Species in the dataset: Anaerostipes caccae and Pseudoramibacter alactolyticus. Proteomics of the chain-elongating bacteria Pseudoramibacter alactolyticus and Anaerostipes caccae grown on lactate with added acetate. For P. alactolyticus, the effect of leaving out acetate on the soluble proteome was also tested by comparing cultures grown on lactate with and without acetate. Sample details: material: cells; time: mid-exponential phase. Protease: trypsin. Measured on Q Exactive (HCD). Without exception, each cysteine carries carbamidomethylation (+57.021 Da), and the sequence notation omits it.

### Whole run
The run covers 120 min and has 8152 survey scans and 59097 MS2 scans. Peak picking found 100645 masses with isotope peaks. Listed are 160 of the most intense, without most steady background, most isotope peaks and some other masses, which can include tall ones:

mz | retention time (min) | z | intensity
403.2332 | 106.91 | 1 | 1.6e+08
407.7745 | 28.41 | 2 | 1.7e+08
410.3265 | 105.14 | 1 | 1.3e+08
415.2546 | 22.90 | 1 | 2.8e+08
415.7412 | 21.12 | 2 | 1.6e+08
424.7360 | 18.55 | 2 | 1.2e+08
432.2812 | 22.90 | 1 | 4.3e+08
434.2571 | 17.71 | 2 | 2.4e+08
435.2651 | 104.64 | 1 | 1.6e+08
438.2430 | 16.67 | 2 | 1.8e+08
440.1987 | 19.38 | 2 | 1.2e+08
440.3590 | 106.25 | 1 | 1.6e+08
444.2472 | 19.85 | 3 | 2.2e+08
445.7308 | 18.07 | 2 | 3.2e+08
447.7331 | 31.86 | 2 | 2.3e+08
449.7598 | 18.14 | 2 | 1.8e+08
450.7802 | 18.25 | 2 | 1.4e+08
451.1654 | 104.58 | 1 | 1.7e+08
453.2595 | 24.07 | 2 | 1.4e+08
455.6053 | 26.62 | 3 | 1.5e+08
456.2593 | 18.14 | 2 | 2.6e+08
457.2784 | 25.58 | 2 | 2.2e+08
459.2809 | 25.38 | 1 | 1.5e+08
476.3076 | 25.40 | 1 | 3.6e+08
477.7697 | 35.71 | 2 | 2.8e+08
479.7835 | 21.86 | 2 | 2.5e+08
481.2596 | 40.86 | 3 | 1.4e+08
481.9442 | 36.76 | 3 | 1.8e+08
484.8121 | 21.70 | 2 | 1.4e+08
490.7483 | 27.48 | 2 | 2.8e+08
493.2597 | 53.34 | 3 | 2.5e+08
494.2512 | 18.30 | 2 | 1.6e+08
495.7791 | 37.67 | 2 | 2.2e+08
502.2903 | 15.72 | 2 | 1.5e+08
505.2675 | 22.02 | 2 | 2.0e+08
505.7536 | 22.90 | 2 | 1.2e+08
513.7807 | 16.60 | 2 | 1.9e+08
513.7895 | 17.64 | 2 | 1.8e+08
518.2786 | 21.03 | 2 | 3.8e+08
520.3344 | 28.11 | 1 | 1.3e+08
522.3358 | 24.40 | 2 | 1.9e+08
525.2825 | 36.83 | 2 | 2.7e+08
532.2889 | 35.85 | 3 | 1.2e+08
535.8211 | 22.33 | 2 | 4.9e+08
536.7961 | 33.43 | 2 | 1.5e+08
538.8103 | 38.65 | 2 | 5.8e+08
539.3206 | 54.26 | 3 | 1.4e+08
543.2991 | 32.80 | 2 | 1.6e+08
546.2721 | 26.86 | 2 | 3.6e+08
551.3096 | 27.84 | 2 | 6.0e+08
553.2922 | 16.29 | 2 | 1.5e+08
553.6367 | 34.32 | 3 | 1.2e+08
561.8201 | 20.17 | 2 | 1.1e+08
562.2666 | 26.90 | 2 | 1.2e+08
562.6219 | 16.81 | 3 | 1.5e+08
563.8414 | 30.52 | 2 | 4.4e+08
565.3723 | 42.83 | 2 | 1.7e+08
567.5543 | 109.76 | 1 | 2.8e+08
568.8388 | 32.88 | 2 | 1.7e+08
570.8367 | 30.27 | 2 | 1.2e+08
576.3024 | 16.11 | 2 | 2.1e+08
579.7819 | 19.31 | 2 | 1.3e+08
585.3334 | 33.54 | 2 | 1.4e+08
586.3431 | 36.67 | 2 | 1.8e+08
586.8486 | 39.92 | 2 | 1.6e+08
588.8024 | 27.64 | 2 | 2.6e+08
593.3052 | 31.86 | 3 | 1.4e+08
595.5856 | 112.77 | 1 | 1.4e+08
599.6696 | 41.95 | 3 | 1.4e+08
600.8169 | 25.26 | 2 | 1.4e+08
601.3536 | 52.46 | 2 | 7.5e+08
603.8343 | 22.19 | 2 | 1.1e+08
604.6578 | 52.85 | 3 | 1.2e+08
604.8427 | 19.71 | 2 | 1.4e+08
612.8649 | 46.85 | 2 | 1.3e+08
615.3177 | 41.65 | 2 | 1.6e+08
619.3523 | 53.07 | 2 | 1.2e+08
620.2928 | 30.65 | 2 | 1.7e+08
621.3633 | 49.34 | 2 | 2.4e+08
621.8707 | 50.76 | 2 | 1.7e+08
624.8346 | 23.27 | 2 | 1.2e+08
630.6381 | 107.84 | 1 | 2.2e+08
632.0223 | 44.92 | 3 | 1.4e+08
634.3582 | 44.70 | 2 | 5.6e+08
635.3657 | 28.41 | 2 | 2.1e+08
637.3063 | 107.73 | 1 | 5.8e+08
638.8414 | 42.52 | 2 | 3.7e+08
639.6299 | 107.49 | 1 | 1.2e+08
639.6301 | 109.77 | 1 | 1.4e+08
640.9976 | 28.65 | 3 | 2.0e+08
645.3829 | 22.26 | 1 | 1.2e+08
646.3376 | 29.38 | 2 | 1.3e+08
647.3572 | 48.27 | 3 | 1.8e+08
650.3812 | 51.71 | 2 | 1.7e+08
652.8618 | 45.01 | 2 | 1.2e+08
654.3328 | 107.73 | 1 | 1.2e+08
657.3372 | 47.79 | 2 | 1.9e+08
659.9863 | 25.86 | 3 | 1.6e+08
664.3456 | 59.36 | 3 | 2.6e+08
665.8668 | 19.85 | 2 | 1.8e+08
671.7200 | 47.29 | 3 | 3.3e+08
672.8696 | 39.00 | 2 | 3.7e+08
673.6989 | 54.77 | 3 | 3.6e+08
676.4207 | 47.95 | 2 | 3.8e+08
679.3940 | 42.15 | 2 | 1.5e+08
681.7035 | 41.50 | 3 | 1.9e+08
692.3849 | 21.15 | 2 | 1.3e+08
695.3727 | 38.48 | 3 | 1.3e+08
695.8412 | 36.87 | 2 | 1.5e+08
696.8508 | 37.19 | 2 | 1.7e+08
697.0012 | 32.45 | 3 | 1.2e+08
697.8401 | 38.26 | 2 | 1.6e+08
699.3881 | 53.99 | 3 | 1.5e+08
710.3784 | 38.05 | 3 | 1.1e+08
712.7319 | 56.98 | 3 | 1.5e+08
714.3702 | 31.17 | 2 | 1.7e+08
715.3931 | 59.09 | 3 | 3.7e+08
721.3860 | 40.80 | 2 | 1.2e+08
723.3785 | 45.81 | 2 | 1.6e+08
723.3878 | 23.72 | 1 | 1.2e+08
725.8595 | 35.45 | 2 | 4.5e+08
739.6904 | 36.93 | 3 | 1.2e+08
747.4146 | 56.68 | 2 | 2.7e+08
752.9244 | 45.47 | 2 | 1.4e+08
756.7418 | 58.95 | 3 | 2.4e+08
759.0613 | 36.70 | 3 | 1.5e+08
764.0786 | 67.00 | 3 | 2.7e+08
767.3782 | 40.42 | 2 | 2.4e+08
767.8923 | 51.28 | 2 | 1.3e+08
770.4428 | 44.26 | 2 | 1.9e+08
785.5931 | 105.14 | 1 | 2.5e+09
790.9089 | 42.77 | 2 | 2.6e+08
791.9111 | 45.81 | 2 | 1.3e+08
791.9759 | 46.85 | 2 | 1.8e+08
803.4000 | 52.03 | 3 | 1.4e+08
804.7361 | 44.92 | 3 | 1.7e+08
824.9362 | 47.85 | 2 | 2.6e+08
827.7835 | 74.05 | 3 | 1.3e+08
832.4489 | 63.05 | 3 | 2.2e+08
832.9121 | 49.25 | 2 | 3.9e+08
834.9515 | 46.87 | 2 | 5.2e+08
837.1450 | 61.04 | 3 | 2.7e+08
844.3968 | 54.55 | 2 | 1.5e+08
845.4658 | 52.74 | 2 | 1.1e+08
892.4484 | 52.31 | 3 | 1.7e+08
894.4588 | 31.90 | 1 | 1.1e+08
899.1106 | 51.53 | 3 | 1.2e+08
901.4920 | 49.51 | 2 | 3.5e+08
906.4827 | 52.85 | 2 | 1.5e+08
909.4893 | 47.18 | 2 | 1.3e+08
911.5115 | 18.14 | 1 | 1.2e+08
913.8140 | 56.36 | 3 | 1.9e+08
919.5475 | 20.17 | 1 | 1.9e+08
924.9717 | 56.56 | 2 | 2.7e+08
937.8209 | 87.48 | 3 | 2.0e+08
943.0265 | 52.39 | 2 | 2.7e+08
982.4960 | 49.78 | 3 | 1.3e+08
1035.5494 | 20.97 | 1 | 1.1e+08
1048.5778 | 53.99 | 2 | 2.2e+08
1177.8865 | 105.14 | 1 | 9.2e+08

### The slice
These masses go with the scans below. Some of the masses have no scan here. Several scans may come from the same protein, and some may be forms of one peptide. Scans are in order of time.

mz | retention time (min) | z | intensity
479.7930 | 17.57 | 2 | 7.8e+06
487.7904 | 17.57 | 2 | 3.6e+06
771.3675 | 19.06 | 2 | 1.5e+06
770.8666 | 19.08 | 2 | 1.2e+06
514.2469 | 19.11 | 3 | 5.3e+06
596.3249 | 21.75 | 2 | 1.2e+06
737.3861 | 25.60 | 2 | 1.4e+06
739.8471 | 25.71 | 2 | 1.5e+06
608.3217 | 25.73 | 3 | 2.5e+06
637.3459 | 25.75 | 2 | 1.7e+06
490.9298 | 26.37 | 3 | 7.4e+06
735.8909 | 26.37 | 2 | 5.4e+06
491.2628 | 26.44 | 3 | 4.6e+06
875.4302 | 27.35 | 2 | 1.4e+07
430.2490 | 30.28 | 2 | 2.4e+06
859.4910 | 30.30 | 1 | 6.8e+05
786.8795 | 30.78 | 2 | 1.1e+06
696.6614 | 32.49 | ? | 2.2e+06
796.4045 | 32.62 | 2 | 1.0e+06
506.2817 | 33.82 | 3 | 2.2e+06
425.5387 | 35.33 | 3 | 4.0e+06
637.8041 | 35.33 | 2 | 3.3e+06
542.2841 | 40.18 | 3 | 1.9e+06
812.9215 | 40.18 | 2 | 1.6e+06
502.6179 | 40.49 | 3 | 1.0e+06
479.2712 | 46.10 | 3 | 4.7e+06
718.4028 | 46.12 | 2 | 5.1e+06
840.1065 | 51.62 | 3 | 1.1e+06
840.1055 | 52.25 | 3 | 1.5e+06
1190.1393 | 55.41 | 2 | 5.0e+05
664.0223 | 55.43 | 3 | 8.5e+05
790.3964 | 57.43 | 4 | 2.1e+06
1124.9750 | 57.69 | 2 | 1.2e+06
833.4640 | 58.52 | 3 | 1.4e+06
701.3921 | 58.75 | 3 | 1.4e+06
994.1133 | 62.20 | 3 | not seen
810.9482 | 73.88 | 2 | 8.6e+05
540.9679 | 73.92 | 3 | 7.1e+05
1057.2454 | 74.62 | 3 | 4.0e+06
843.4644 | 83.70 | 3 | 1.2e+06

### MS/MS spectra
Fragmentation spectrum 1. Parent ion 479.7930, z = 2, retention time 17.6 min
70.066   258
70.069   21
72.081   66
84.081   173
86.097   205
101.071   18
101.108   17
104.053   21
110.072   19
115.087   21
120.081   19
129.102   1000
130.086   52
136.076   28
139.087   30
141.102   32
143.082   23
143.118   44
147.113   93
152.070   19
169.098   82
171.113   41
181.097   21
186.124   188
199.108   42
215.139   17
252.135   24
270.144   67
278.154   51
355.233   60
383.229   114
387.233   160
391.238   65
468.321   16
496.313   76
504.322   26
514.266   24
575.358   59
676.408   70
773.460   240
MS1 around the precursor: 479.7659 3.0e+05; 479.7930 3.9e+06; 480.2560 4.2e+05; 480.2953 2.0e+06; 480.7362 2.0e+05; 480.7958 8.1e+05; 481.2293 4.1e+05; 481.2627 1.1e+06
Candidate: GKPTAIIMK (99%)
Protein: Transketolase, thiamine diphosphate binding domain protein (ANACAC_01052, B0MBN1, Anaerostipes caccae)
Explained peaks: {"y1": 147.113, "y2": 278.154, "y3": 391.238, "y4": 504.322, "y5": 575.358, "y6": 676.408, "y7": 773.460, "y7^2": 387.233, "b2": 186.124, "y1-H2O": 129.102, "y1-NH3": 130.086, "b2-NH3": 169.098, "internal PT-CO": 171.113, "internal PT-H2O": 181.097, "internal PT": 199.108, "internal PTA-H2O": 252.135, "internal PTA": 270.144, "internal PTAI": 383.229, "internal PTAII": 496.313, "imm. P": 70.066, "imm. K-NH3": 84.081, "imm. L/I": 86.097, "imm. K": 101.108, "imm. M": 104.053}

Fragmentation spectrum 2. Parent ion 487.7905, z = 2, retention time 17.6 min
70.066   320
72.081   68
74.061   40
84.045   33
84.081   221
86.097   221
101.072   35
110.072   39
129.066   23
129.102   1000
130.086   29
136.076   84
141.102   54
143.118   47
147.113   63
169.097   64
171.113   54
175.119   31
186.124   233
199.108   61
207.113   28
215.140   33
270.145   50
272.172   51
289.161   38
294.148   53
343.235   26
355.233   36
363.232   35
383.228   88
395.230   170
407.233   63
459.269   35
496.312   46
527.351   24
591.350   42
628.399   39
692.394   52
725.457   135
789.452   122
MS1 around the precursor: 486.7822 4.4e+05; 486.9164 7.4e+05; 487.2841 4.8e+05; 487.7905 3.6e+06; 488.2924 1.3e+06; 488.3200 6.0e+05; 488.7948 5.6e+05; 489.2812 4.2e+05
Against scan 1, this peptide measures about 16.00 Da heavier. The peaks in common include scan 1's b2 and y1. Moved by the same mass: that scan's y2 to 294.148, y3 to 407.233, y5 to 591.350, y6 to 692.394, y7 to 789.452.
Candidate: GKPTAIIM(+15.99)K (99%)
Protein: Transketolase, thiamine diphosphate binding domain protein (ANACAC_01052, B0MBN1, Anaerostipes caccae)
Explained peaks: {"y1": 147.113, "y2": 294.148, "y3": 407.233, "y5": 591.350, "y6": 692.394, "y7": 789.452, "y7^2": 395.230, "b2": 186.124, "y1-H2O": 129.102, "y1-NH3": 130.086, "y3-CH4SO": 343.235, "y5-CH4SO": 527.351, "y6-CH4SO": 628.399, "y7-CH4SO": 725.457, "y7-CH4SO^2": 363.232, "b2-NH3": 169.097, "internal PTA": 270.145, "internal PTAI": 383.228, "internal PTAII": 496.312, "imm. P": 70.066, "imm. T": 74.061, "imm. K-NH3": 84.081, "imm. L/I": 86.097}

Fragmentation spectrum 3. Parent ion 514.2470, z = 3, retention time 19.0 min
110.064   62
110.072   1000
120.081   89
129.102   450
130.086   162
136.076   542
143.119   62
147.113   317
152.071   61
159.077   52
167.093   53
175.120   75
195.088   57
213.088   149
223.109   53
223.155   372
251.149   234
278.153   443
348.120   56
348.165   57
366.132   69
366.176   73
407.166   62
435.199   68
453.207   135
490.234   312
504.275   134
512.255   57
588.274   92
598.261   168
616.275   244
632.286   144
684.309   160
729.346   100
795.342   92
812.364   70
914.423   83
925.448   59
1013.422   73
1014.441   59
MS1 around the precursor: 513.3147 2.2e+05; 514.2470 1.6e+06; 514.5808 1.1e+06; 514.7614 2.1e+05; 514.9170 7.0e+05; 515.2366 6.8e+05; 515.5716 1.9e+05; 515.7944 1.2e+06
Candidate: HIDSYLQGHPDMK (99%)
Protein: Transketolase, thiamine diphosphate binding domain protein (ANACAC_01052, B0MBN1, Anaerostipes caccae)
Explained peaks: {"y1": 147.113, "y2": 278.153, "y4": 490.234, "y6": 684.309, "y7": 812.364, "y8": 925.448, "y10^2": 588.274, "b2": 251.149, "b3": 366.176, "b4": 453.207, "b5": 616.275, "b6": 729.346, "b8": 914.423, "b11^2": 632.286, "y1-H2O": 129.102, "y1-NH3": 130.086, "y7-NH3": 795.342, "b3-H2O": 348.165, "b4-H2O": 435.199, "b5-H2O": 598.261, "a2": 223.155, "internal GH-CO": 167.093, "internal GH": 195.088, "internal PD": 213.088, "internal GHPD": 407.166, "imm. H": 110.072, "imm. Y": 136.076}

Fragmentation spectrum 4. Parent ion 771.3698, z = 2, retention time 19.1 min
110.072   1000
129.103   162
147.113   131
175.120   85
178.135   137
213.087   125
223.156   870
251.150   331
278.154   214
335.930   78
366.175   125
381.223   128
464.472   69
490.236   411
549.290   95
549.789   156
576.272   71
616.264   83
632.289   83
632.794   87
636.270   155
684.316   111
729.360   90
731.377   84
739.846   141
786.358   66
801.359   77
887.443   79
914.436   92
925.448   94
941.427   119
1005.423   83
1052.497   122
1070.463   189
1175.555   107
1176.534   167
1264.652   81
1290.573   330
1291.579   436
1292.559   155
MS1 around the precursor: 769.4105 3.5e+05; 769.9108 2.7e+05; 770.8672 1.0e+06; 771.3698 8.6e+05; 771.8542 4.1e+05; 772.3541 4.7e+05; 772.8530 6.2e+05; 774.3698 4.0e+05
Candidate: HIDSYLQGHPDMK as its M+1 isotope (99%)
Protein: Transketolase, thiamine diphosphate binding domain protein (ANACAC_01052, B0MBN1, Anaerostipes caccae)
Explained peaks: {"y1": 147.113, "y2": 278.154, "y4": 490.236, "y6": 684.316, "y8": 925.448, "y10": 1175.555, "y11": 1290.573, "b2": 251.150, "b3": 366.175, "b5": 616.264, "b6": 729.360, "b8": 914.436, "b11^2": 632.289, "y1-H2O": 129.103, "a2": 223.156, "internal PD": 213.087, "imm. H": 110.072, "b11^2+i": 632.794, "y11+i": 1291.579}

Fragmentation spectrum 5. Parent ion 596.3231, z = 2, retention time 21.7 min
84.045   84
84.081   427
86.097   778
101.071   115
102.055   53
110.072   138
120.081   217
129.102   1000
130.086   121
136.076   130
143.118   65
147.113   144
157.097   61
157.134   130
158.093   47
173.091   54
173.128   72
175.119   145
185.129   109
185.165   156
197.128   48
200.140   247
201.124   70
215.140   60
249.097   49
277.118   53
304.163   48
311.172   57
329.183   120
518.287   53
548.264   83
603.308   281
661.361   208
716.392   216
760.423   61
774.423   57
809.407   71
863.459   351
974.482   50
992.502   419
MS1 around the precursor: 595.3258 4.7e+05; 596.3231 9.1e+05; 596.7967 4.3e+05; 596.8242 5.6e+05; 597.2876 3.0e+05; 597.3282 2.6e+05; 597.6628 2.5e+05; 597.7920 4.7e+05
Candidate: AKEFIGEIER (99%)
Protein: HEPN domain protein (ANACAC_02345, B0MF10, Anaerostipes caccae)
Explained peaks: {"y1": 175.119, "y2": 304.163, "y5": 603.308, "y6": 716.392, "y7": 863.459, "y8": 992.502, "b2": 200.140, "b3": 329.183, "y1-NH3": 158.093, "y8-H2O": 974.482, "b3-H2O": 311.172, "internal EF": 277.118, "imm. E-H2O": 84.045, "imm. K-NH3": 84.081, "imm. L/I": 86.097, "imm. E": 102.055, "imm. F": 120.081}

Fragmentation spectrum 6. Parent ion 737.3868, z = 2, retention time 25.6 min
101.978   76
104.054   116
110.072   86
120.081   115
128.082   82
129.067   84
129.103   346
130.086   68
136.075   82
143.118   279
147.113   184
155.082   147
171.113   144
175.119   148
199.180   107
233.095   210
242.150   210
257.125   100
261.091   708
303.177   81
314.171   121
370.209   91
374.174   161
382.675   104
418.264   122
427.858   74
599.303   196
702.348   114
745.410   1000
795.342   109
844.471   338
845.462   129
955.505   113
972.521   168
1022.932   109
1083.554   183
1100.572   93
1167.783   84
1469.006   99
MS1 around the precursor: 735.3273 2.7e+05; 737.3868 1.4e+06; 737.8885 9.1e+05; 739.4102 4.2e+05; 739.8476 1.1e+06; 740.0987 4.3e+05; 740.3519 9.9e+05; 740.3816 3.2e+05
Candidate: MEIQQVPTETAVK (99%)
Protein: PTS system sorbose subfamily IIB component (ANACAC_03433, B0MIH8, Anaerostipes caccae)
Explained peaks: {"y1": 147.113, "y4": 418.264, "y7": 745.410, "y8": 844.471, "y9": 972.521, "b2": 261.091, "b3": 374.174, "y1-H2O": 129.103, "y1-NH3": 130.086, "y9-NH3": 955.505, "y10-NH3": 1083.554, "a2": 233.095, "internal AV-CO": 143.118, "internal AV": 171.113, "internal IQ": 242.150, "internal QQ": 257.125, "internal IQQ": 370.209, "internal PTETAV": 599.303, "imm. M": 104.054}

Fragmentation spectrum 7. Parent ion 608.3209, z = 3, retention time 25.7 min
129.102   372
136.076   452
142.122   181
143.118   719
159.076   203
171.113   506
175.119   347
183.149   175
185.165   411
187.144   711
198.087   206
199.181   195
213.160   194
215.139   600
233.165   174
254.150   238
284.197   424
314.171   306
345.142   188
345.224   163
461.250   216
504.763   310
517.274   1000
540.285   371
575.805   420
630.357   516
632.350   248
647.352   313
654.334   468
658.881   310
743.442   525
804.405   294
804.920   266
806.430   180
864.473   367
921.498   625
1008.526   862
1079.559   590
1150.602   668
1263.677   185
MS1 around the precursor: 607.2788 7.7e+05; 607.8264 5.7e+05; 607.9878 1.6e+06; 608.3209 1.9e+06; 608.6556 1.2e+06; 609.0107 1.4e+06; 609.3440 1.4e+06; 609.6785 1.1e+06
Candidate: ITGSAELAASGPIHAAAER as its M+1 isotope (99%)
Protein: Cobalamin biosynthesis protein CbiM (ANACAC_01939, B0MEE4, Anaerostipes caccae)
Explained peaks: {"y1": 175.119, "y5": 517.274, "y6": 654.334, "y8": 864.473, "y9": 921.498, "y9^2": 461.250, "y10": 1008.526, "y10^2": 504.763, "y11": 1079.559, "y11^2": 540.285, "y12": 1150.602, "y12^2": 575.805, "y13": 1263.677, "y13^2": 632.350, "y17^2": 804.405, "b2": 215.139, "b3-H2O": 254.150, "a2": 187.144, "internal TG": 159.076, "internal AEL": 314.171, "internal GSAE": 345.142}

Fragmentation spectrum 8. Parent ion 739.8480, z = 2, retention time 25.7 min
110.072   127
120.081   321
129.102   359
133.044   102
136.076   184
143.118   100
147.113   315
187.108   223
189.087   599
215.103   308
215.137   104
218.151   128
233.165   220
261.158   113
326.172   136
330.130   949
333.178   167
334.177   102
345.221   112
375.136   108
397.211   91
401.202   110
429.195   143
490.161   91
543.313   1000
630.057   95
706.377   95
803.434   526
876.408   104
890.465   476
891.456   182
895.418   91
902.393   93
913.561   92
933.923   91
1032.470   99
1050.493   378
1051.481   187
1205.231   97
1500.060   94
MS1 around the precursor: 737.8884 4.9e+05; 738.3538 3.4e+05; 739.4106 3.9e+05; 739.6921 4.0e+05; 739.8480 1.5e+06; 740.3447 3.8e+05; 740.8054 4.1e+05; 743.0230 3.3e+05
Candidate: VDDVCSPYPIDAK (99%)
Protein: Transketolase, thiamine diphosphate binding domain protein (ANACAC_01052, B0MBN1, Anaerostipes caccae)
Explained peaks: {"y1": 147.113, "y2": 218.151, "y3": 333.178, "y5": 543.313, "y6": 706.377, "y7": 803.434, "y8": 890.465, "y9": 1050.493, "b2": 215.103, "b3": 330.130, "b4": 429.195, "y1-H2O": 129.102, "a2": 187.108, "a4": 401.202, "internal PID": 326.172, "internal DVC": 375.136, "internal PIDA": 397.211, "internal DDVC": 490.161, "imm. C(cam)": 133.044, "imm. Y": 136.076}

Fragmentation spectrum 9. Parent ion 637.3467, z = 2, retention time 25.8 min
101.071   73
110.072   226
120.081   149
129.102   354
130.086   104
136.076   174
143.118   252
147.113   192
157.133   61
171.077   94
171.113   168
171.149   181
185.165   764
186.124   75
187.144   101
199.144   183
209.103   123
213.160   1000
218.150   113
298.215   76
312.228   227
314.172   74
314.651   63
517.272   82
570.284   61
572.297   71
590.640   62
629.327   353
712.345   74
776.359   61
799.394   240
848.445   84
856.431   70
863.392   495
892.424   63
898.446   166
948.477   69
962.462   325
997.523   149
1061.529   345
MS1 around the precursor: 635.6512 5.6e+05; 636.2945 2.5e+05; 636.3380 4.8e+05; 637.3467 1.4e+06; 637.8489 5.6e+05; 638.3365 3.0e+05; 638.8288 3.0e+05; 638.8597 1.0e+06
Candidate: IVVVSM(+15.99)GPEQAK (99%)
Protein: Electron transfer flavoprotein small subunit (etfB, E6MI06, Pseudoramibacter alactolyticus)
Explained peaks: {"y1": 147.113, "y2": 218.150, "y6": 629.327, "y7": 776.359, "y8": 863.392, "y9": 962.462, "y10": 1061.529, "b2": 213.160, "b3": 312.228, "y1-H2O": 129.102, "y1-NH3": 130.086, "y8-CH4SO": 799.394, "a2": 185.165, "internal VV-CO": 171.149, "internal VV": 199.144, "imm. Q": 101.071}

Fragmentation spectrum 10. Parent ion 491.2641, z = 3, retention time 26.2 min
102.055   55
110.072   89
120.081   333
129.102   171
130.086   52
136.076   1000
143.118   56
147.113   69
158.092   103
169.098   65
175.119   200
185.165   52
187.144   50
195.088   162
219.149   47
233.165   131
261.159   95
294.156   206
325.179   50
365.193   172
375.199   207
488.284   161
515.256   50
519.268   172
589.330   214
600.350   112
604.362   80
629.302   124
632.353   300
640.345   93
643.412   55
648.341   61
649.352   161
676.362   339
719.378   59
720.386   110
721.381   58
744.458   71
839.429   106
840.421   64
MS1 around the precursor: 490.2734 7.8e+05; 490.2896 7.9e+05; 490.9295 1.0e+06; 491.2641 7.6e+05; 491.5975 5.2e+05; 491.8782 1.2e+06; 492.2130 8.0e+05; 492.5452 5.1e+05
Candidate: GHVAPGLYSTLAER as its M+1 isotope (99%)
Protein: Transketolase, thiamine diphosphate binding domain protein (ANACAC_01052, B0MBN1, Anaerostipes caccae)
Explained peaks: {"y1": 175.119, "y3": 375.199, "y4": 488.284, "y5": 589.330, "y6": 676.362, "y7": 839.429, "b2": 195.088, "b3": 294.156, "b4": 365.193, "b6": 519.268, "b7": 632.353, "y1-NH3": 158.092, "internal AP": 169.098, "imm. E": 102.055, "imm. H": 110.072, "imm. Y": 136.076}

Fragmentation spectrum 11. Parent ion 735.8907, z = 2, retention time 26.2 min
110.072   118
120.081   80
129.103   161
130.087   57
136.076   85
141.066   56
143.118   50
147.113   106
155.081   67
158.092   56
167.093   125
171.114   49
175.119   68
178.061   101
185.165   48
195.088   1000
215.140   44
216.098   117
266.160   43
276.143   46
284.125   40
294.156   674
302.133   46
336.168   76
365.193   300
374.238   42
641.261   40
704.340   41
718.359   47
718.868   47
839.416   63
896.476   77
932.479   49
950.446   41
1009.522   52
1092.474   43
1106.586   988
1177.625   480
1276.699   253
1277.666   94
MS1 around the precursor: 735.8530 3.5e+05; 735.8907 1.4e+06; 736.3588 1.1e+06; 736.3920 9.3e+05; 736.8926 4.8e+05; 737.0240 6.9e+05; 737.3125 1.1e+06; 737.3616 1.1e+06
Candidate: GHVAPGLYSTLAER (90%)
Protein: Transketolase, thiamine diphosphate binding domain protein (ANACAC_01052, B0MBN1, Anaerostipes caccae)
Explained peaks: {"y1": 175.119, "y9": 1009.522, "y10": 1106.586, "y11": 1177.625, "y12": 1276.699, "b2": 195.088, "b3": 294.156, "b4": 365.193, "y1-NH3": 158.092, "b3-H2O": 276.143, "a2": 167.093, "a3": 266.160, "internal VA-CO": 143.118, "internal PG": 155.081, "internal VA": 171.114, "internal TL": 215.140, "imm. H": 110.072, "imm. Y": 136.076}

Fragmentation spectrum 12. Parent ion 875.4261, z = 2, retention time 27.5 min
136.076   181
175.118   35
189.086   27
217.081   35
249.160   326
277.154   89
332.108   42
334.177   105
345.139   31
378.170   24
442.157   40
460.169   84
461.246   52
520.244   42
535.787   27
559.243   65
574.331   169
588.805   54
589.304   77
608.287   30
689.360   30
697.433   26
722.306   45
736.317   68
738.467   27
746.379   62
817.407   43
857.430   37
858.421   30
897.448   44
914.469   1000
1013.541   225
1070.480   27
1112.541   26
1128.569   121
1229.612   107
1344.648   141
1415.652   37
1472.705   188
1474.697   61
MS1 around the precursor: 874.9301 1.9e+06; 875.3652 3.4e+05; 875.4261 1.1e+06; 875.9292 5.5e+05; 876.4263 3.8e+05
Candidate: unknown
A peptide near this m/z would explain some peaks: YIGADTDVPAGDIGTGAR, 2+, precursor 874.93. Ions: y1 175.118, b2 277.154, b3 334.177, y5 461.246, b5 520.244, y6 574.331, y7 689.360, b7 736.317, y8 746.379, y10 914.469, y11 1013.541, y12 1128.569, y13 1229.612, y14 1344.648, y16 1472.705

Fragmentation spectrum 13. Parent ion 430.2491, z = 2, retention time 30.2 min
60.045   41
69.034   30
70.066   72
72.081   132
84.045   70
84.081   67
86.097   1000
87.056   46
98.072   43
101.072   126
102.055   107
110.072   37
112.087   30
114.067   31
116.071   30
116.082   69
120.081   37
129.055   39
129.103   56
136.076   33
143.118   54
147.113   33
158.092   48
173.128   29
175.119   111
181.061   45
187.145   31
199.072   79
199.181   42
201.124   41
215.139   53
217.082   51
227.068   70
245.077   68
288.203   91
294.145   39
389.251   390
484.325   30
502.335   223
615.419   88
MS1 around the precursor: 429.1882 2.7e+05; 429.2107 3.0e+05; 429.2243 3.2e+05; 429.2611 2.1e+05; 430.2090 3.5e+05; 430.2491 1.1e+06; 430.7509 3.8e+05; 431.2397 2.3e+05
Candidate: EDLLTLR (99%)
Protein: Transketolase, thiamine diphosphate binding domain protein (ANACAC_01052, B0MBN1, Anaerostipes caccae)
Explained peaks: {"y1": 175.119, "y2": 288.203, "y3": 389.251, "y4": 502.335, "y5": 615.419, "b2": 245.077, "y1-NH3": 158.092, "y4-H2O": 484.325, "b2-H2O": 227.068, "a1": 102.055, "a2": 217.082, "internal LT-CO": 187.145, "internal LT": 215.139, "imm. E-H2O": 84.045, "imm. L/I": 86.097, "imm. R-NH3": 112.087}

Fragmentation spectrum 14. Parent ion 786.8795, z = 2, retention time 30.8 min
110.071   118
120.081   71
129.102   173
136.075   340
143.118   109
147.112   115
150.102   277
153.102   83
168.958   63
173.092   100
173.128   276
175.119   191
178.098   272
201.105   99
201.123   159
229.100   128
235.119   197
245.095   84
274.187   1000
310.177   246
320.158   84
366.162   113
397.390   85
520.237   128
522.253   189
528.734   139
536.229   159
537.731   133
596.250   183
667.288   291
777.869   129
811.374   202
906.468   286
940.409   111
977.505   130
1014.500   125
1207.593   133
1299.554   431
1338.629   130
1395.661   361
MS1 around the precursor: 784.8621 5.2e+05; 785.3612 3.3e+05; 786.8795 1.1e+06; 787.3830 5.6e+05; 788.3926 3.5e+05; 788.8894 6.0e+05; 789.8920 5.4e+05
Candidate: no confident match

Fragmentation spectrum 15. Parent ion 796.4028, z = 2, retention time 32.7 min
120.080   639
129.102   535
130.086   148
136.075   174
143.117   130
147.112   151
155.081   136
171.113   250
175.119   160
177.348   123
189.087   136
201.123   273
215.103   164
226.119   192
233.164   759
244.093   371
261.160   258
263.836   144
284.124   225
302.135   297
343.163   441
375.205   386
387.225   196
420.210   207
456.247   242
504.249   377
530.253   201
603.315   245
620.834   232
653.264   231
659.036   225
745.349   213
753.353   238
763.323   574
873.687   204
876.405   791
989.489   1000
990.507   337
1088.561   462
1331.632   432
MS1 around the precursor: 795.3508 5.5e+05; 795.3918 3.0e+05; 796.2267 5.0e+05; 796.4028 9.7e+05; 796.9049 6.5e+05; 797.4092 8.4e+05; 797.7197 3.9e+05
Candidate: FINEVILNNDGESK (99%)
Protein: Glycosyltransferase, group 2 family protein (ANACAC_00194, B0M992, Anaerostipes caccae)
Explained peaks: {"y1": 147.112, "y4": 420.210, "y7": 763.323, "y8": 876.405, "y9": 989.489, "y10": 1088.561, "y12": 1331.632, "b2": 261.160, "b3": 375.205, "b4": 504.249, "b5": 603.315, "y1-H2O": 129.102, "y1-NH3": 130.086, "a2": 233.164, "internal NE": 244.093, "internal NEV": 343.163, "internal INEV": 456.247, "imm. F": 120.080}

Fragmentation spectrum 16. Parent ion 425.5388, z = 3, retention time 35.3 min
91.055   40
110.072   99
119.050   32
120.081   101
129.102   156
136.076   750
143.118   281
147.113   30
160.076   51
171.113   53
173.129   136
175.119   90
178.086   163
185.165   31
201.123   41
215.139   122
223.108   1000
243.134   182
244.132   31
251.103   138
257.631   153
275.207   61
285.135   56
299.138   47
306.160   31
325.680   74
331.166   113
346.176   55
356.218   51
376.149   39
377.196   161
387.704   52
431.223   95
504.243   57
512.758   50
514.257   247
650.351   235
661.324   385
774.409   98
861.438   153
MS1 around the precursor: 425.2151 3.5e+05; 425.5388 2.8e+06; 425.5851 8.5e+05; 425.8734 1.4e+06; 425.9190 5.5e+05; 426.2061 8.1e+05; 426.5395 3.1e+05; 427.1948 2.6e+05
Candidate: SYYSIFHAMR (99%)
Protein: HEPN domain protein (ANACAC_02345, B0MF10, Anaerostipes caccae)
Explained peaks: {"y1": 175.119, "y2": 306.160, "y3": 377.196, "y4": 514.257, "y4^2": 257.631, "y5": 661.324, "y5^2": 331.166, "y6": 774.409, "y6^2": 387.704, "y7": 861.438, "y7^2": 431.223, "y8^2": 512.758, "b2": 251.103, "y8-NH3^2": 504.243, "a2": 223.108, "internal SI-CO": 173.129, "internal SI": 201.123, "internal FH": 285.135, "imm. H": 110.072, "imm. F": 120.081, "imm. Y": 136.076}

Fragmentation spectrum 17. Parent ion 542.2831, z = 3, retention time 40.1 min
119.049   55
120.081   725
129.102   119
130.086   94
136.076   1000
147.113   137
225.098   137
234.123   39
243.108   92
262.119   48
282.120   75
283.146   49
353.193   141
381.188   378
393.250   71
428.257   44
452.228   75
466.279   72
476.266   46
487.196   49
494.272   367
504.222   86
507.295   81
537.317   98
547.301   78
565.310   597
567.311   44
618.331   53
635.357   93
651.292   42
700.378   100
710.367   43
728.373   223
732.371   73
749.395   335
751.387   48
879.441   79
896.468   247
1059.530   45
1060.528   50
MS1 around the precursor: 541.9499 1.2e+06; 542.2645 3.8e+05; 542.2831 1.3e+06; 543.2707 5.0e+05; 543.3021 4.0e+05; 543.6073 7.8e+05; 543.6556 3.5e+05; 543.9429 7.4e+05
Candidate: HSGVIAYFNQNFVK as its M+1 isotope (99%)
Protein: HEPN domain protein (ANACAC_02345, B0MF10, Anaerostipes caccae)
Explained peaks: {"y1": 147.113, "y3": 393.250, "y4": 507.295, "y5": 635.357, "y6": 749.395, "y7": 896.468, "y8": 1059.530, "y12^2": 700.378, "b2": 225.098, "b3": 282.120, "b4": 381.188, "b5": 494.272, "b6": 565.310, "b7": 728.373, "y1-H2O": 129.102, "y1-NH3": 130.086, "y5-NH3": 618.331, "y6-NH3": 732.371, "y7-NH3": 879.441, "b5-H2O": 476.266, "b6-H2O": 547.301, "b7-H2O": 710.367, "a4": 353.193, "a5": 466.279, "a6": 537.317, "internal FN-CO": 234.123, "internal NQ": 243.108, "internal FN": 262.119, "internal FNQN": 504.222, "imm. F": 120.081, "imm. Y": 136.076, "y8+i": 1060.528}

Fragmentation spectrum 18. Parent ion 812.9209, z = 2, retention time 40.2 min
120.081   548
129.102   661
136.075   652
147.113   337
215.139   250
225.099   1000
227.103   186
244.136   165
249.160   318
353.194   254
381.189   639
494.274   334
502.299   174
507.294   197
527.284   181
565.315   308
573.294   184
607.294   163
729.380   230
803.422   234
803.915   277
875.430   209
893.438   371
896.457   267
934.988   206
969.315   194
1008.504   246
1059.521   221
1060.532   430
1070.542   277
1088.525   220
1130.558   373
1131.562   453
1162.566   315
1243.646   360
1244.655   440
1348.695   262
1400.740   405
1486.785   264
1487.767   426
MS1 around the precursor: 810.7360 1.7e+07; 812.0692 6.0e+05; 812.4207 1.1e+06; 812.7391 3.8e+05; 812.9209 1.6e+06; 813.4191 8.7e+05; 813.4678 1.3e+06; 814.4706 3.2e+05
Candidate: HSGVIAYFNQNFVK as its M+1 isotope (99%)
Protein: HEPN domain protein (ANACAC_02345, B0MF10, Anaerostipes caccae)
Explained peaks: {"y1": 147.113, "y4": 507.294, "y7": 896.457, "y8": 1059.521, "y9": 1130.558, "y10": 1243.646, "y13": 1486.785, "b2": 225.099, "b4": 381.189, "b5": 494.274, "b6": 565.315, "b8": 875.430, "y1-H2O": 129.102, "b11-H2O^2": 607.294, "a4": 353.194, "prec-H2O^2": 803.422, "prec-NH3^2": 803.915, "imm. F": 120.081, "imm. Y": 136.075, "y8+i": 1060.532, "y9+i": 1131.562, "y10+i": 1244.655}

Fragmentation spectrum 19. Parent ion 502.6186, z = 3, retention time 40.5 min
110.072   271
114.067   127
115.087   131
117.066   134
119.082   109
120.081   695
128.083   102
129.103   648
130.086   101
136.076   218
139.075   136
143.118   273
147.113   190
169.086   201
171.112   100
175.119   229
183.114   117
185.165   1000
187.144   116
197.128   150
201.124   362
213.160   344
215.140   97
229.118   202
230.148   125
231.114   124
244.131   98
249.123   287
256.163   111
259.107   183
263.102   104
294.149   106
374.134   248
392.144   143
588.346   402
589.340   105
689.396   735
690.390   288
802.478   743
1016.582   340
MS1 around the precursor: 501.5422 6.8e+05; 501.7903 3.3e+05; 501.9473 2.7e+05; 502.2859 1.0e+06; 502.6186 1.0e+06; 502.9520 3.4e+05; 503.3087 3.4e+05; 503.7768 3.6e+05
Candidate: IVEFDVLTGEVKR as its M+1 isotope (99%)
Protein: UvrABC system protein B (uvrB, B0MH30, Anaerostipes caccae)
Explained peaks: {"y1": 175.119, "y5": 588.346, "y6": 689.396, "y7": 802.478, "y9": 1016.582, "b2": 213.160, "a2": 185.165, "internal LT-CO": 187.144, "internal LT-H2O": 197.128, "internal VE-CO": 201.124, "internal LT": 215.140, "internal VE": 229.118, "internal FD": 263.102, "internal EFD-H2O": 374.134, "internal EFD": 392.144, "imm. F": 120.081}

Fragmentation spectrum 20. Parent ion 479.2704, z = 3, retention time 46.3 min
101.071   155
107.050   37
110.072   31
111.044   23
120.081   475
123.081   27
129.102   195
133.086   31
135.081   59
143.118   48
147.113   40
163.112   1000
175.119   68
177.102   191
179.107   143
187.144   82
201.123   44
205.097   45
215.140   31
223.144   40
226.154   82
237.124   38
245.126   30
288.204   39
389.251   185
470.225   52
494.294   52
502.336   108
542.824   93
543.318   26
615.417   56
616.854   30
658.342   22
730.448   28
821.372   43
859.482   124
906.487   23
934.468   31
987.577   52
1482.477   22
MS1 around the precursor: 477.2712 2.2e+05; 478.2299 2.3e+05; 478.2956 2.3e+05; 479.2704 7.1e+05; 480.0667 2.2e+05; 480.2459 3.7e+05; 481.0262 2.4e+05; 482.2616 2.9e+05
Relative to scan 13, the neutral mass is about 576.31 Da heavier. Shared peaks include scan 13's y1, y2, y3, y4 and y5. Shifted by that mass: that scan's b2 to 821.372 (b7 here).
Candidate: GFFPKEDLLTLR (99%)
Protein: Transketolase, thiamine diphosphate binding domain protein (ANACAC_01052, B0MBN1, Anaerostipes caccae)
Explained peaks: {"y1": 175.119, "y2": 288.204, "y3": 389.251, "y4": 502.336, "y5": 615.417, "y6": 730.448, "y7": 859.482, "y8": 987.577, "y8^2": 494.294, "y9^2": 542.824, "b2": 205.097, "b7": 821.372, "b8": 934.468, "a2": 177.102, "internal LT-CO": 187.144, "internal LT": 215.140, "internal PK": 226.154, "internal FP": 245.126, "internal PKED": 470.225, "imm. F": 120.081}

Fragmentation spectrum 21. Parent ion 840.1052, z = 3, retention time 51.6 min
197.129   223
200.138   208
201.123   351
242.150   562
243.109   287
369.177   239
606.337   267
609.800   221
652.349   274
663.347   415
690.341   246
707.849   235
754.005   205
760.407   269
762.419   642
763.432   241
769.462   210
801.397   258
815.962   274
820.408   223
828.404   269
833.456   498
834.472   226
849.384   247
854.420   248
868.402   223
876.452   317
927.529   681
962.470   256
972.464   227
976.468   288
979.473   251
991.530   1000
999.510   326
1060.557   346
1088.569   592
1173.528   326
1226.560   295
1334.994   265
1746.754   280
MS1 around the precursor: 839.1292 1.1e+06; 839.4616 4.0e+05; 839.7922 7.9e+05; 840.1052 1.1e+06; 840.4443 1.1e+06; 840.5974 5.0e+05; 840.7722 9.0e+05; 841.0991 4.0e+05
Candidate: KIPGVDMSSGSLGQGISAAVGM(+15.99)AVAAK (90%)
Protein: Transketolase, thiamine diphosphate binding domain protein (ANACAC_01052, B0MBN1, Anaerostipes caccae)
Explained peaks: {"y6": 606.337, "y7": 663.347, "y8": 762.419, "y9": 833.456, "y11": 991.530, "b10": 972.464, "b15^2": 707.849, "y2-H2O": 200.138, "y2-NH3": 201.123, "y9-CH4SO": 769.462, "y11-CH4SO": 927.529, "internal AAV": 242.150, "internal GQG": 243.109, "internal PGVD": 369.177}

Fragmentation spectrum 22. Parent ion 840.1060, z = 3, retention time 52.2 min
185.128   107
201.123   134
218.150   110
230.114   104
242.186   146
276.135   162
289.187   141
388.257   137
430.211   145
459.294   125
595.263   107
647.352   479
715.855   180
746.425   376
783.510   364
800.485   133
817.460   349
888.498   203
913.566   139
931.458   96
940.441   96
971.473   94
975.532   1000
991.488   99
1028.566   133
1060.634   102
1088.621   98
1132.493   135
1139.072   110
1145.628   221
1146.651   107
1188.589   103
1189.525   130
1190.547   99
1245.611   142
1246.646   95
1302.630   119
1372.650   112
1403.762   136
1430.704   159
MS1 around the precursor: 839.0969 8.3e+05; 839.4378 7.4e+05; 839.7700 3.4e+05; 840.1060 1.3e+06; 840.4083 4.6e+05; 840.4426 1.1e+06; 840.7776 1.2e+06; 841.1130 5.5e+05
Candidate: KIPGVDM(+15.99)SSGSLGQGISAAVGMAVAAK (98%)
Protein: Transketolase, thiamine diphosphate binding domain protein (ANACAC_01052, B0MBN1, Anaerostipes caccae)
Explained peaks: {"y2": 218.150, "y3": 289.187, "y4": 388.257, "y5": 459.294, "y7": 647.352, "y8": 746.425, "y9": 817.460, "y10": 888.498, "y11": 975.532, "y12": 1088.621, "y13": 1145.628, "y25^2": 1139.072, "b2": 242.186, "b9": 931.458, "b12": 1188.589, "b13": 1245.611, "b15": 1430.704, "b15^2": 715.855, "y2-NH3": 201.123, "internal SAA": 230.114}

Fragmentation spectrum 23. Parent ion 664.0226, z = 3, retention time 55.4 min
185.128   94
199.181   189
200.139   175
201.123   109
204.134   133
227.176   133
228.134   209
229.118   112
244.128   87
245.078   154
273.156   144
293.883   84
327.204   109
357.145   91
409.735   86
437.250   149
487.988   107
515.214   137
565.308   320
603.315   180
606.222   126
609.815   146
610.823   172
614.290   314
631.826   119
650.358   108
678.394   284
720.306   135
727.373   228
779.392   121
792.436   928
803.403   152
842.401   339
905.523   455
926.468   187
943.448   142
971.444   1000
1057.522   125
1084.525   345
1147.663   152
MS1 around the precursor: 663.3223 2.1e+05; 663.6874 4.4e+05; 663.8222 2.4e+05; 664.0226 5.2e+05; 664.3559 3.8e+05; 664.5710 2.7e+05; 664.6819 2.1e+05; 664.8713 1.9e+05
Candidate: DRDQVIDELINIQYVR as its M+1 isotope (99%)
Protein: UvrABC system protein B (uvrB, B0MH30, Anaerostipes caccae)
Explained peaks: {"y3": 437.250, "y4": 565.308, "y5": 678.394, "y6": 792.436, "y7": 905.523, "b5": 614.290, "b6": 727.373, "b7": 842.401, "b8": 971.444, "b9": 1084.525, "a8": 943.448, "internal LI-CO": 199.181, "internal QV-CO": 200.139, "internal ID-CO": 201.123, "internal LI": 227.176, "internal QV": 228.134, "internal ID": 229.118, "internal DE": 245.078}

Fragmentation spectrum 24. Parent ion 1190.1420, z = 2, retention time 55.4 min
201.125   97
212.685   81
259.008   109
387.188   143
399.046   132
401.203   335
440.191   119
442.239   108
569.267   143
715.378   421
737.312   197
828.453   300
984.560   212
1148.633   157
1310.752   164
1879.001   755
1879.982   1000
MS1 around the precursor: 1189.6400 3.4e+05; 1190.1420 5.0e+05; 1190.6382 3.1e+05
Candidate: LTDAVPEINDVNLGVLPAVEGSR as its M+1 isotope (90%)
Protein: PTS system sorbose subfamily IIB component (ANACAC_03433, B0MIH8, Anaerostipes caccae)
Explained peaks: {"y7": 715.378, "y8": 828.453, "y10": 984.560, "y13": 1310.752, "y18": 1879.001, "b4": 401.203, "internal TDAV": 387.188}

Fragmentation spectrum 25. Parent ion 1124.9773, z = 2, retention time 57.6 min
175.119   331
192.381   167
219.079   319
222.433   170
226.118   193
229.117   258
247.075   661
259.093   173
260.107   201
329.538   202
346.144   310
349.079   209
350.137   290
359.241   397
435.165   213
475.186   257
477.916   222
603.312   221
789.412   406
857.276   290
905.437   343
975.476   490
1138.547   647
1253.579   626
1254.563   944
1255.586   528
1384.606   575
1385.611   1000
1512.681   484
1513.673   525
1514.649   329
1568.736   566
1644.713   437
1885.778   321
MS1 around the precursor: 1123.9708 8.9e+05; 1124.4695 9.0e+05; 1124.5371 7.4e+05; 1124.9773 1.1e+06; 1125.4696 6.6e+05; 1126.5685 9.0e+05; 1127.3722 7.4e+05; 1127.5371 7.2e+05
Candidate: none found

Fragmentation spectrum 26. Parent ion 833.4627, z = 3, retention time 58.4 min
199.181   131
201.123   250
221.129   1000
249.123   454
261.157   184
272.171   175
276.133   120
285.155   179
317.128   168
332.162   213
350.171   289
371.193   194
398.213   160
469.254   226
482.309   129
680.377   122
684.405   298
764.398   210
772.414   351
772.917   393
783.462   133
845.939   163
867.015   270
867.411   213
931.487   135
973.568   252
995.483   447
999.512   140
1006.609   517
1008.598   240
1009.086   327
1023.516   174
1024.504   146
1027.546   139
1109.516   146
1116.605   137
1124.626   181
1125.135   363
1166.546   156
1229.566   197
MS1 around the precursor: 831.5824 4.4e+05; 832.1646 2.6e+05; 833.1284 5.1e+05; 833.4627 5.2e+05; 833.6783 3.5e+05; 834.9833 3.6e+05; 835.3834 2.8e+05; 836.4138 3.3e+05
Candidate: TFTMANVIQELNKPTLIIAHNK as its M+2 isotope (40%) / TFTMANVIQELN(+0.98)KPTLIIAHNK as its M+1 isotope (30%) / TFTMAN(+0.98)VIQELNKPTLIIAHNK as its M+1 isotope (10%) / TFTMANVIQ(+0.98)ELNKPTLIIAHNK as its M+1 isotope (10%)
Protein: UvrABC system protein B (uvrB, B0MH30, Anaerostipes caccae)
Explained peaks, taking the likeliest candidate: {"y2": 261.157, "y3": 398.213, "y4": 469.254, "y9": 1006.609, "y18^2": 1008.598, "y20^2": 1124.626, "b2": 249.123, "b3": 350.171, "b3-H2O": 332.162, "a2": 221.129, "internal ANV": 285.155, "internal MAN": 317.128, "internal IQE": 371.193, "y20^2+i": 1125.135}

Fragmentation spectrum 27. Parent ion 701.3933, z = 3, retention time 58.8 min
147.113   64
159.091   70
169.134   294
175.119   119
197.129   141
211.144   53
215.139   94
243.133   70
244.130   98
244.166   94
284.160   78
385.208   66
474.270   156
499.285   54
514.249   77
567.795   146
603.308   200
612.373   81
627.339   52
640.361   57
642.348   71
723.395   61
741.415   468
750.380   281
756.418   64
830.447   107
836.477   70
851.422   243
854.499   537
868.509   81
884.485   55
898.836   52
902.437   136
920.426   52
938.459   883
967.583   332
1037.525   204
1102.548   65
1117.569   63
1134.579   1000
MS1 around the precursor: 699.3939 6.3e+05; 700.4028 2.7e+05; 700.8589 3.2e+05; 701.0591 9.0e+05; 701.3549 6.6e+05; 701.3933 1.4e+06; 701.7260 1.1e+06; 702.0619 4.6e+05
Candidate: VKGDVLEILPVSTFEEAVR as its M+1 isotope (99%)
Protein: UvrABC system protein B (uvrB, B0MH30, Anaerostipes caccae)
Explained peaks: {"y1": 175.119, "y4": 474.270, "y5": 603.308, "y6": 750.380, "y7": 851.422, "y8": 938.459, "y9": 1037.525, "y10": 1134.579, "y10^2": 567.795, "b5": 499.285, "b6": 612.373, "b7": 741.415, "b8": 854.499, "b9": 967.583, "b2-NH3": 211.144, "b7-H2O": 723.395, "b8-H2O": 836.477, "internal PV-CO": 169.134, "internal PV": 197.129, "internal LE-CO": 215.139, "internal LE": 243.133, "internal PVS": 284.160, "internal GDVL": 385.208}

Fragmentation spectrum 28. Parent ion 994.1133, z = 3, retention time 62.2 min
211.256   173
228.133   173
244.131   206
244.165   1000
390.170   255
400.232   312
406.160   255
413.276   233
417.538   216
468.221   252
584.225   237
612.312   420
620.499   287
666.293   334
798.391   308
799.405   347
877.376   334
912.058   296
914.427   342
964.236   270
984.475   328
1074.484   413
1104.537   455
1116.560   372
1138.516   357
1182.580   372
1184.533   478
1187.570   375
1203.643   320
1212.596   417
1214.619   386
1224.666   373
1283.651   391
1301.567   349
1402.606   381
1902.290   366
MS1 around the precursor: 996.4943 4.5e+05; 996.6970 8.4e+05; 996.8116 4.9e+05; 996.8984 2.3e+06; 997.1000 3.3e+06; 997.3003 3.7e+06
Candidate: SGHPGGSLSSADMFAYLYFEEM(+15.99)NIDPK as its M+1 isotope (60%)
Protein: Transketolase, thiamine diphosphate binding domain protein (ANACAC_01052, B0MBN1, Anaerostipes caccae), if the peptide is right
Explained peaks: {"y2": 244.165, "y9": 1138.516, "y10": 1301.567, "b14^2": 666.293, "b15": 1402.606, "y4-NH3^2": 228.133, "internal FEE": 406.160}

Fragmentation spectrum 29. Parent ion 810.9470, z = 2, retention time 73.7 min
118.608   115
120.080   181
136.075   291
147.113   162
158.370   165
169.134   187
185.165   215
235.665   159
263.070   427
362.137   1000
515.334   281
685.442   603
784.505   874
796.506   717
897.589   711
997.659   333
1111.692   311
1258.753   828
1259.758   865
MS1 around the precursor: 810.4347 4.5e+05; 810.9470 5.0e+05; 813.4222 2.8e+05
Candidate: M(+15.99)DVFDVLVGINLLR as its M+1 isotope (99%)
Protein: UvrABC system protein B (uvrB, B0MH30, Anaerostipes caccae)
Explained peaks: {"y4": 515.334, "y6": 685.442, "y7": 784.505, "y8": 897.589, "y10": 1111.692, "y11": 1258.753, "b2": 263.070, "b3": 362.137, "imm. F": 120.080, "y11+i": 1259.758}

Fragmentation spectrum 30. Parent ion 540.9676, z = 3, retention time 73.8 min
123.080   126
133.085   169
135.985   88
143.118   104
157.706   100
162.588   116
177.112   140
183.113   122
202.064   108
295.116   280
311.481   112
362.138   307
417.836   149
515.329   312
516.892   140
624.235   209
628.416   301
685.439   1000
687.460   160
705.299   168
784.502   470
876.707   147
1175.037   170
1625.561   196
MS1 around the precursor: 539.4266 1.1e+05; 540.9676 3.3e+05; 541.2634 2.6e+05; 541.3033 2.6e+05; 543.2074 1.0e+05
Candidate: M(+15.99)DVFDVLVGINLLR as its M+1 isotope (90%)
Protein: UvrABC system protein B (uvrB, B0MH30, Anaerostipes caccae)
Explained peaks: {"y4": 515.329, "y5": 628.416, "y6": 685.439, "y7": 784.502, "b3": 362.138, "b5": 624.235, "b6-H2O": 705.299}

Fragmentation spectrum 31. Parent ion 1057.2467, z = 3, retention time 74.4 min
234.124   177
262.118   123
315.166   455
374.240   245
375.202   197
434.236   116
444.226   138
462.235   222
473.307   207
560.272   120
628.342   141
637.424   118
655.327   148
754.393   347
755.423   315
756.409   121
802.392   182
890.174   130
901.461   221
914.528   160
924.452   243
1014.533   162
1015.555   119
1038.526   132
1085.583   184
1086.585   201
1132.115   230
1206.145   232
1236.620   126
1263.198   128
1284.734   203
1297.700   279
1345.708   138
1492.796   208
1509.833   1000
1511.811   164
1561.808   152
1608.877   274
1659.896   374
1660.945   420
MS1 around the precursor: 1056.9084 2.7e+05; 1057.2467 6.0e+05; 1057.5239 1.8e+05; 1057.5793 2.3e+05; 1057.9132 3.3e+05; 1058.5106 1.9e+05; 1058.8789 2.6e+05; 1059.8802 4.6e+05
Candidate: SINFLAIFPASHYVVPQEQIEQAIVNIK as its M+1 isotope (90%)
Protein: UvrABC system protein B (uvrB, B0MH30, Anaerostipes caccae)
Explained peaks: {"y3": 374.240, "y4": 473.307, "y8": 914.528, "y11": 1284.734, "y13": 1509.833, "y13^2": 755.423, "y14": 1608.877, "y20^2": 1132.115, "y23^2": 1297.700, "b3": 315.166, "b4": 462.235, "b15": 1659.896, "b27^2": 1511.811, "y13-NH3": 1492.796, "y24-NH3^2": 1345.708, "b4-H2O": 444.226, "b6-H2O": 628.342, "internal NF-CO": 234.124, "internal NF": 262.118, "internal INF": 375.202}

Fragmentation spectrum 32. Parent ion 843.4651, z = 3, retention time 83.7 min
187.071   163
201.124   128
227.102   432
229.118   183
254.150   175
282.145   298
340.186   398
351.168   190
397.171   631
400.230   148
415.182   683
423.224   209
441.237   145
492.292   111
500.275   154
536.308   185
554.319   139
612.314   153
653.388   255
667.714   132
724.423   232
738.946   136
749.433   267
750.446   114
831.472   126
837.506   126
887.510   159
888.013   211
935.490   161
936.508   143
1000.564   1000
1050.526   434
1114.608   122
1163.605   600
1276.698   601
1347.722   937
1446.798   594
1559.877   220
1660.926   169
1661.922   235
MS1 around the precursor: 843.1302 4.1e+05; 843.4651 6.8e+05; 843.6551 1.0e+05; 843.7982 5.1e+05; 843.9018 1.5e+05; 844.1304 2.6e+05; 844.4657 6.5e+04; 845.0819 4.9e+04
Candidate: EGLDIPEITLVAILDADKEGFLR as its M+1 isotope (99%)
Protein: UvrABC system protein B (uvrB, B0MH30, Anaerostipes caccae)
Explained peaks: {"y4": 492.292, "y6": 749.433, "y8": 935.490, "y9": 1050.526, "y10": 1163.605, "y11": 1276.698, "y12": 1347.722, "y13": 1446.798, "y14": 1559.877, "y15": 1660.926, "y16^2": 887.510, "y18^2": 1000.564, "y20^2": 1114.608, "b2": 187.071, "b4": 415.182, "b3-H2O": 282.145, "b4-H2O": 397.171, "internal LD-CO": 201.124, "internal PE": 227.102, "internal LD": 229.118, "internal IPE": 340.186, "internal PEIT": 441.237, "internal PEITL": 554.319, "internal PEITLV": 653.388, "y16^2+i": 888.013, "y15+i": 1661.922}

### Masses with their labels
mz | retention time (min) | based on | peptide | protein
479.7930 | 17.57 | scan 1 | GKPTAIIMK | Transketolase, thiamine diphosphate binding domain protein (B0MBN1)
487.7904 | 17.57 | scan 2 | GKPTAIIM(+15.99)K | Transketolase, thiamine diphosphate binding domain protein (B0MBN1)
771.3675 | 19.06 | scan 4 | HIDSYLQGHPDMK as its M+1 isotope | Transketolase, thiamine diphosphate binding domain protein (B0MBN1)
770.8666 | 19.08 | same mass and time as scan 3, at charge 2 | HIDSYLQGHPDMK | Transketolase, thiamine diphosphate binding domain protein (B0MBN1)
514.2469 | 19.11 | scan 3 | HIDSYLQGHPDMK | Transketolase, thiamine diphosphate binding domain protein (B0MBN1)
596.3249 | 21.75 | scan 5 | AKEFIGEIER | HEPN domain protein (B0MF10)
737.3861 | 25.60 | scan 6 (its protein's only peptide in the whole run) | MEIQQVPTETAVK | PTS system sorbose subfamily IIB component (B0MIH8) (rests on one peptide)
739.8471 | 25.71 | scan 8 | VDDVCSPYPIDAK | Transketolase, thiamine diphosphate binding domain protein (B0MBN1)
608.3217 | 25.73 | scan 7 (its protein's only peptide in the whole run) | ITGSAELAASGPIHAAAER as its M+1 isotope | Cobalamin biosynthesis protein CbiM (B0MEE4) (rests on one peptide)
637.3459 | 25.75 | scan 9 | IVVVSM(+15.99)GPEQAK | etfB
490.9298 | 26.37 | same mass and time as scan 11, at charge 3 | GHVAPGLYSTLAER | Transketolase, thiamine diphosphate binding domain protein (B0MBN1)
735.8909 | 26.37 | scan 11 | GHVAPGLYSTLAER | Transketolase, thiamine diphosphate binding domain protein (B0MBN1)
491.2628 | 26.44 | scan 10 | GHVAPGLYSTLAER as its M+1 isotope | Transketolase, thiamine diphosphate binding domain protein (B0MBN1)
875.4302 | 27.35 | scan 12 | unknown | -
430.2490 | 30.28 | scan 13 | EDLLTLR | Transketolase, thiamine diphosphate binding domain protein (B0MBN1)
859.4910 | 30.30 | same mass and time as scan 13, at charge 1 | EDLLTLR | Transketolase, thiamine diphosphate binding domain protein (B0MBN1)
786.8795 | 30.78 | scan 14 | unknown | -
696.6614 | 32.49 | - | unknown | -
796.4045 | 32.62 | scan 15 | FINEVILNNDGESK | Glycosyltransferase, group 2 family protein (B0M992)
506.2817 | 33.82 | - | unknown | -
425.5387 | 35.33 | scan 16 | SYYSIFHAMR | HEPN domain protein (B0MF10)
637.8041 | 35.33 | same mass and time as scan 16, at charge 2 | SYYSIFHAMR | HEPN domain protein (B0MF10)
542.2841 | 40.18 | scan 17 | HSGVIAYFNQNFVK as its M+1 isotope | HEPN domain protein (B0MF10)
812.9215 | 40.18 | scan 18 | HSGVIAYFNQNFVK as its M+1 isotope | HEPN domain protein (B0MF10)
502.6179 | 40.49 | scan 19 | IVEFDVLTGEVKR as its M+1 isotope | uvrB
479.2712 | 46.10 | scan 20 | GFFPKEDLLTLR | Transketolase, thiamine diphosphate binding domain protein (B0MBN1)
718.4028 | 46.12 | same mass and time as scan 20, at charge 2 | GFFPKEDLLTLR | Transketolase, thiamine diphosphate binding domain protein (B0MBN1)
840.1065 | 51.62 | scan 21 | KIPGVDMSSGSLGQGISAAVGM(+15.99)AVAAK | Transketolase, thiamine diphosphate binding domain protein (B0MBN1)
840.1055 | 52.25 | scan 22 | KIPGVDM(+15.99)SSGSLGQGISAAVGMAVAAK | Transketolase, thiamine diphosphate binding domain protein (B0MBN1)
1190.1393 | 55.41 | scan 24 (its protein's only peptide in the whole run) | LTDAVPEINDVNLGVLPAVEGSR as its M+1 isotope | PTS system sorbose subfamily IIB component (B0MIH8) (rests on one peptide)
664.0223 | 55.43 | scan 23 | DRDQVIDELINIQYVR as its M+1 isotope | uvrB
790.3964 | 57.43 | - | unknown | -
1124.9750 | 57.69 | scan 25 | unknown | -
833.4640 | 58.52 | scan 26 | TFTMANVIQELNKPTLIIAHNK as its M+2 isotope (uncertain) | uvrB
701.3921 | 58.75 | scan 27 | VKGDVLEILPVSTFEEAVR as its M+1 isotope | uvrB
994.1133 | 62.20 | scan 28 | SGHPGGSLSSADMFAYLYFEEM(+15.99)NIDPK as its M+1 isotope (uncertain) | Transketolase, thiamine diphosphate binding domain protein (B0MBN1), if the peptide is right
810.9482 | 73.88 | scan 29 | M(+15.99)DVFDVLVGINLLR as its M+1 isotope | uvrB
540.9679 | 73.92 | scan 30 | M(+15.99)DVFDVLVGINLLR as its M+1 isotope | uvrB
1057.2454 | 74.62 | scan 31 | SINFLAIFPASHYVVPQEQIEQAIVNIK as its M+1 isotope | uvrB
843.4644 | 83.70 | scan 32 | EGLDIPEITLVAILDADKEGFLR as its M+1 isotope | uvrB

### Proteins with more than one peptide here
- Scans 1, 2, 3, 4, 8, 10, 11, 13, 20, 21 and 22: 7 peptides of Transketolase, thiamine diphosphate binding domain protein (ANACAC_01052, B0MBN1, Anaerostipes caccae). These scans cover residues 67-132, 184-196 and 227-235 of its 273 residues. Scan 28 may belong here too.
- Scans 5, 16, 17 and 18: 3 peptides of HEPN domain protein (ANACAC_02345, B0MF10, Anaerostipes caccae). These scans cover residues 38-47, 60-73 and 115-124 of its 132 residues.
- Scans 6 and 24: 2 peptides of PTS system sorbose subfamily IIB component (ANACAC_03433, B0MIH8, Anaerostipes caccae). These scans cover residues 91-113 and 139-151 of its 159 residues.
- Scans 19, 23, 26, 27, 29, 30, 31 and 32: 7 peptides of UvrABC system protein B (uvrB, B0MH30, Anaerostipes caccae). These scans cover residues 65-86, 187-202, 214-232, 243-283 and 512-548 of its 681 residues.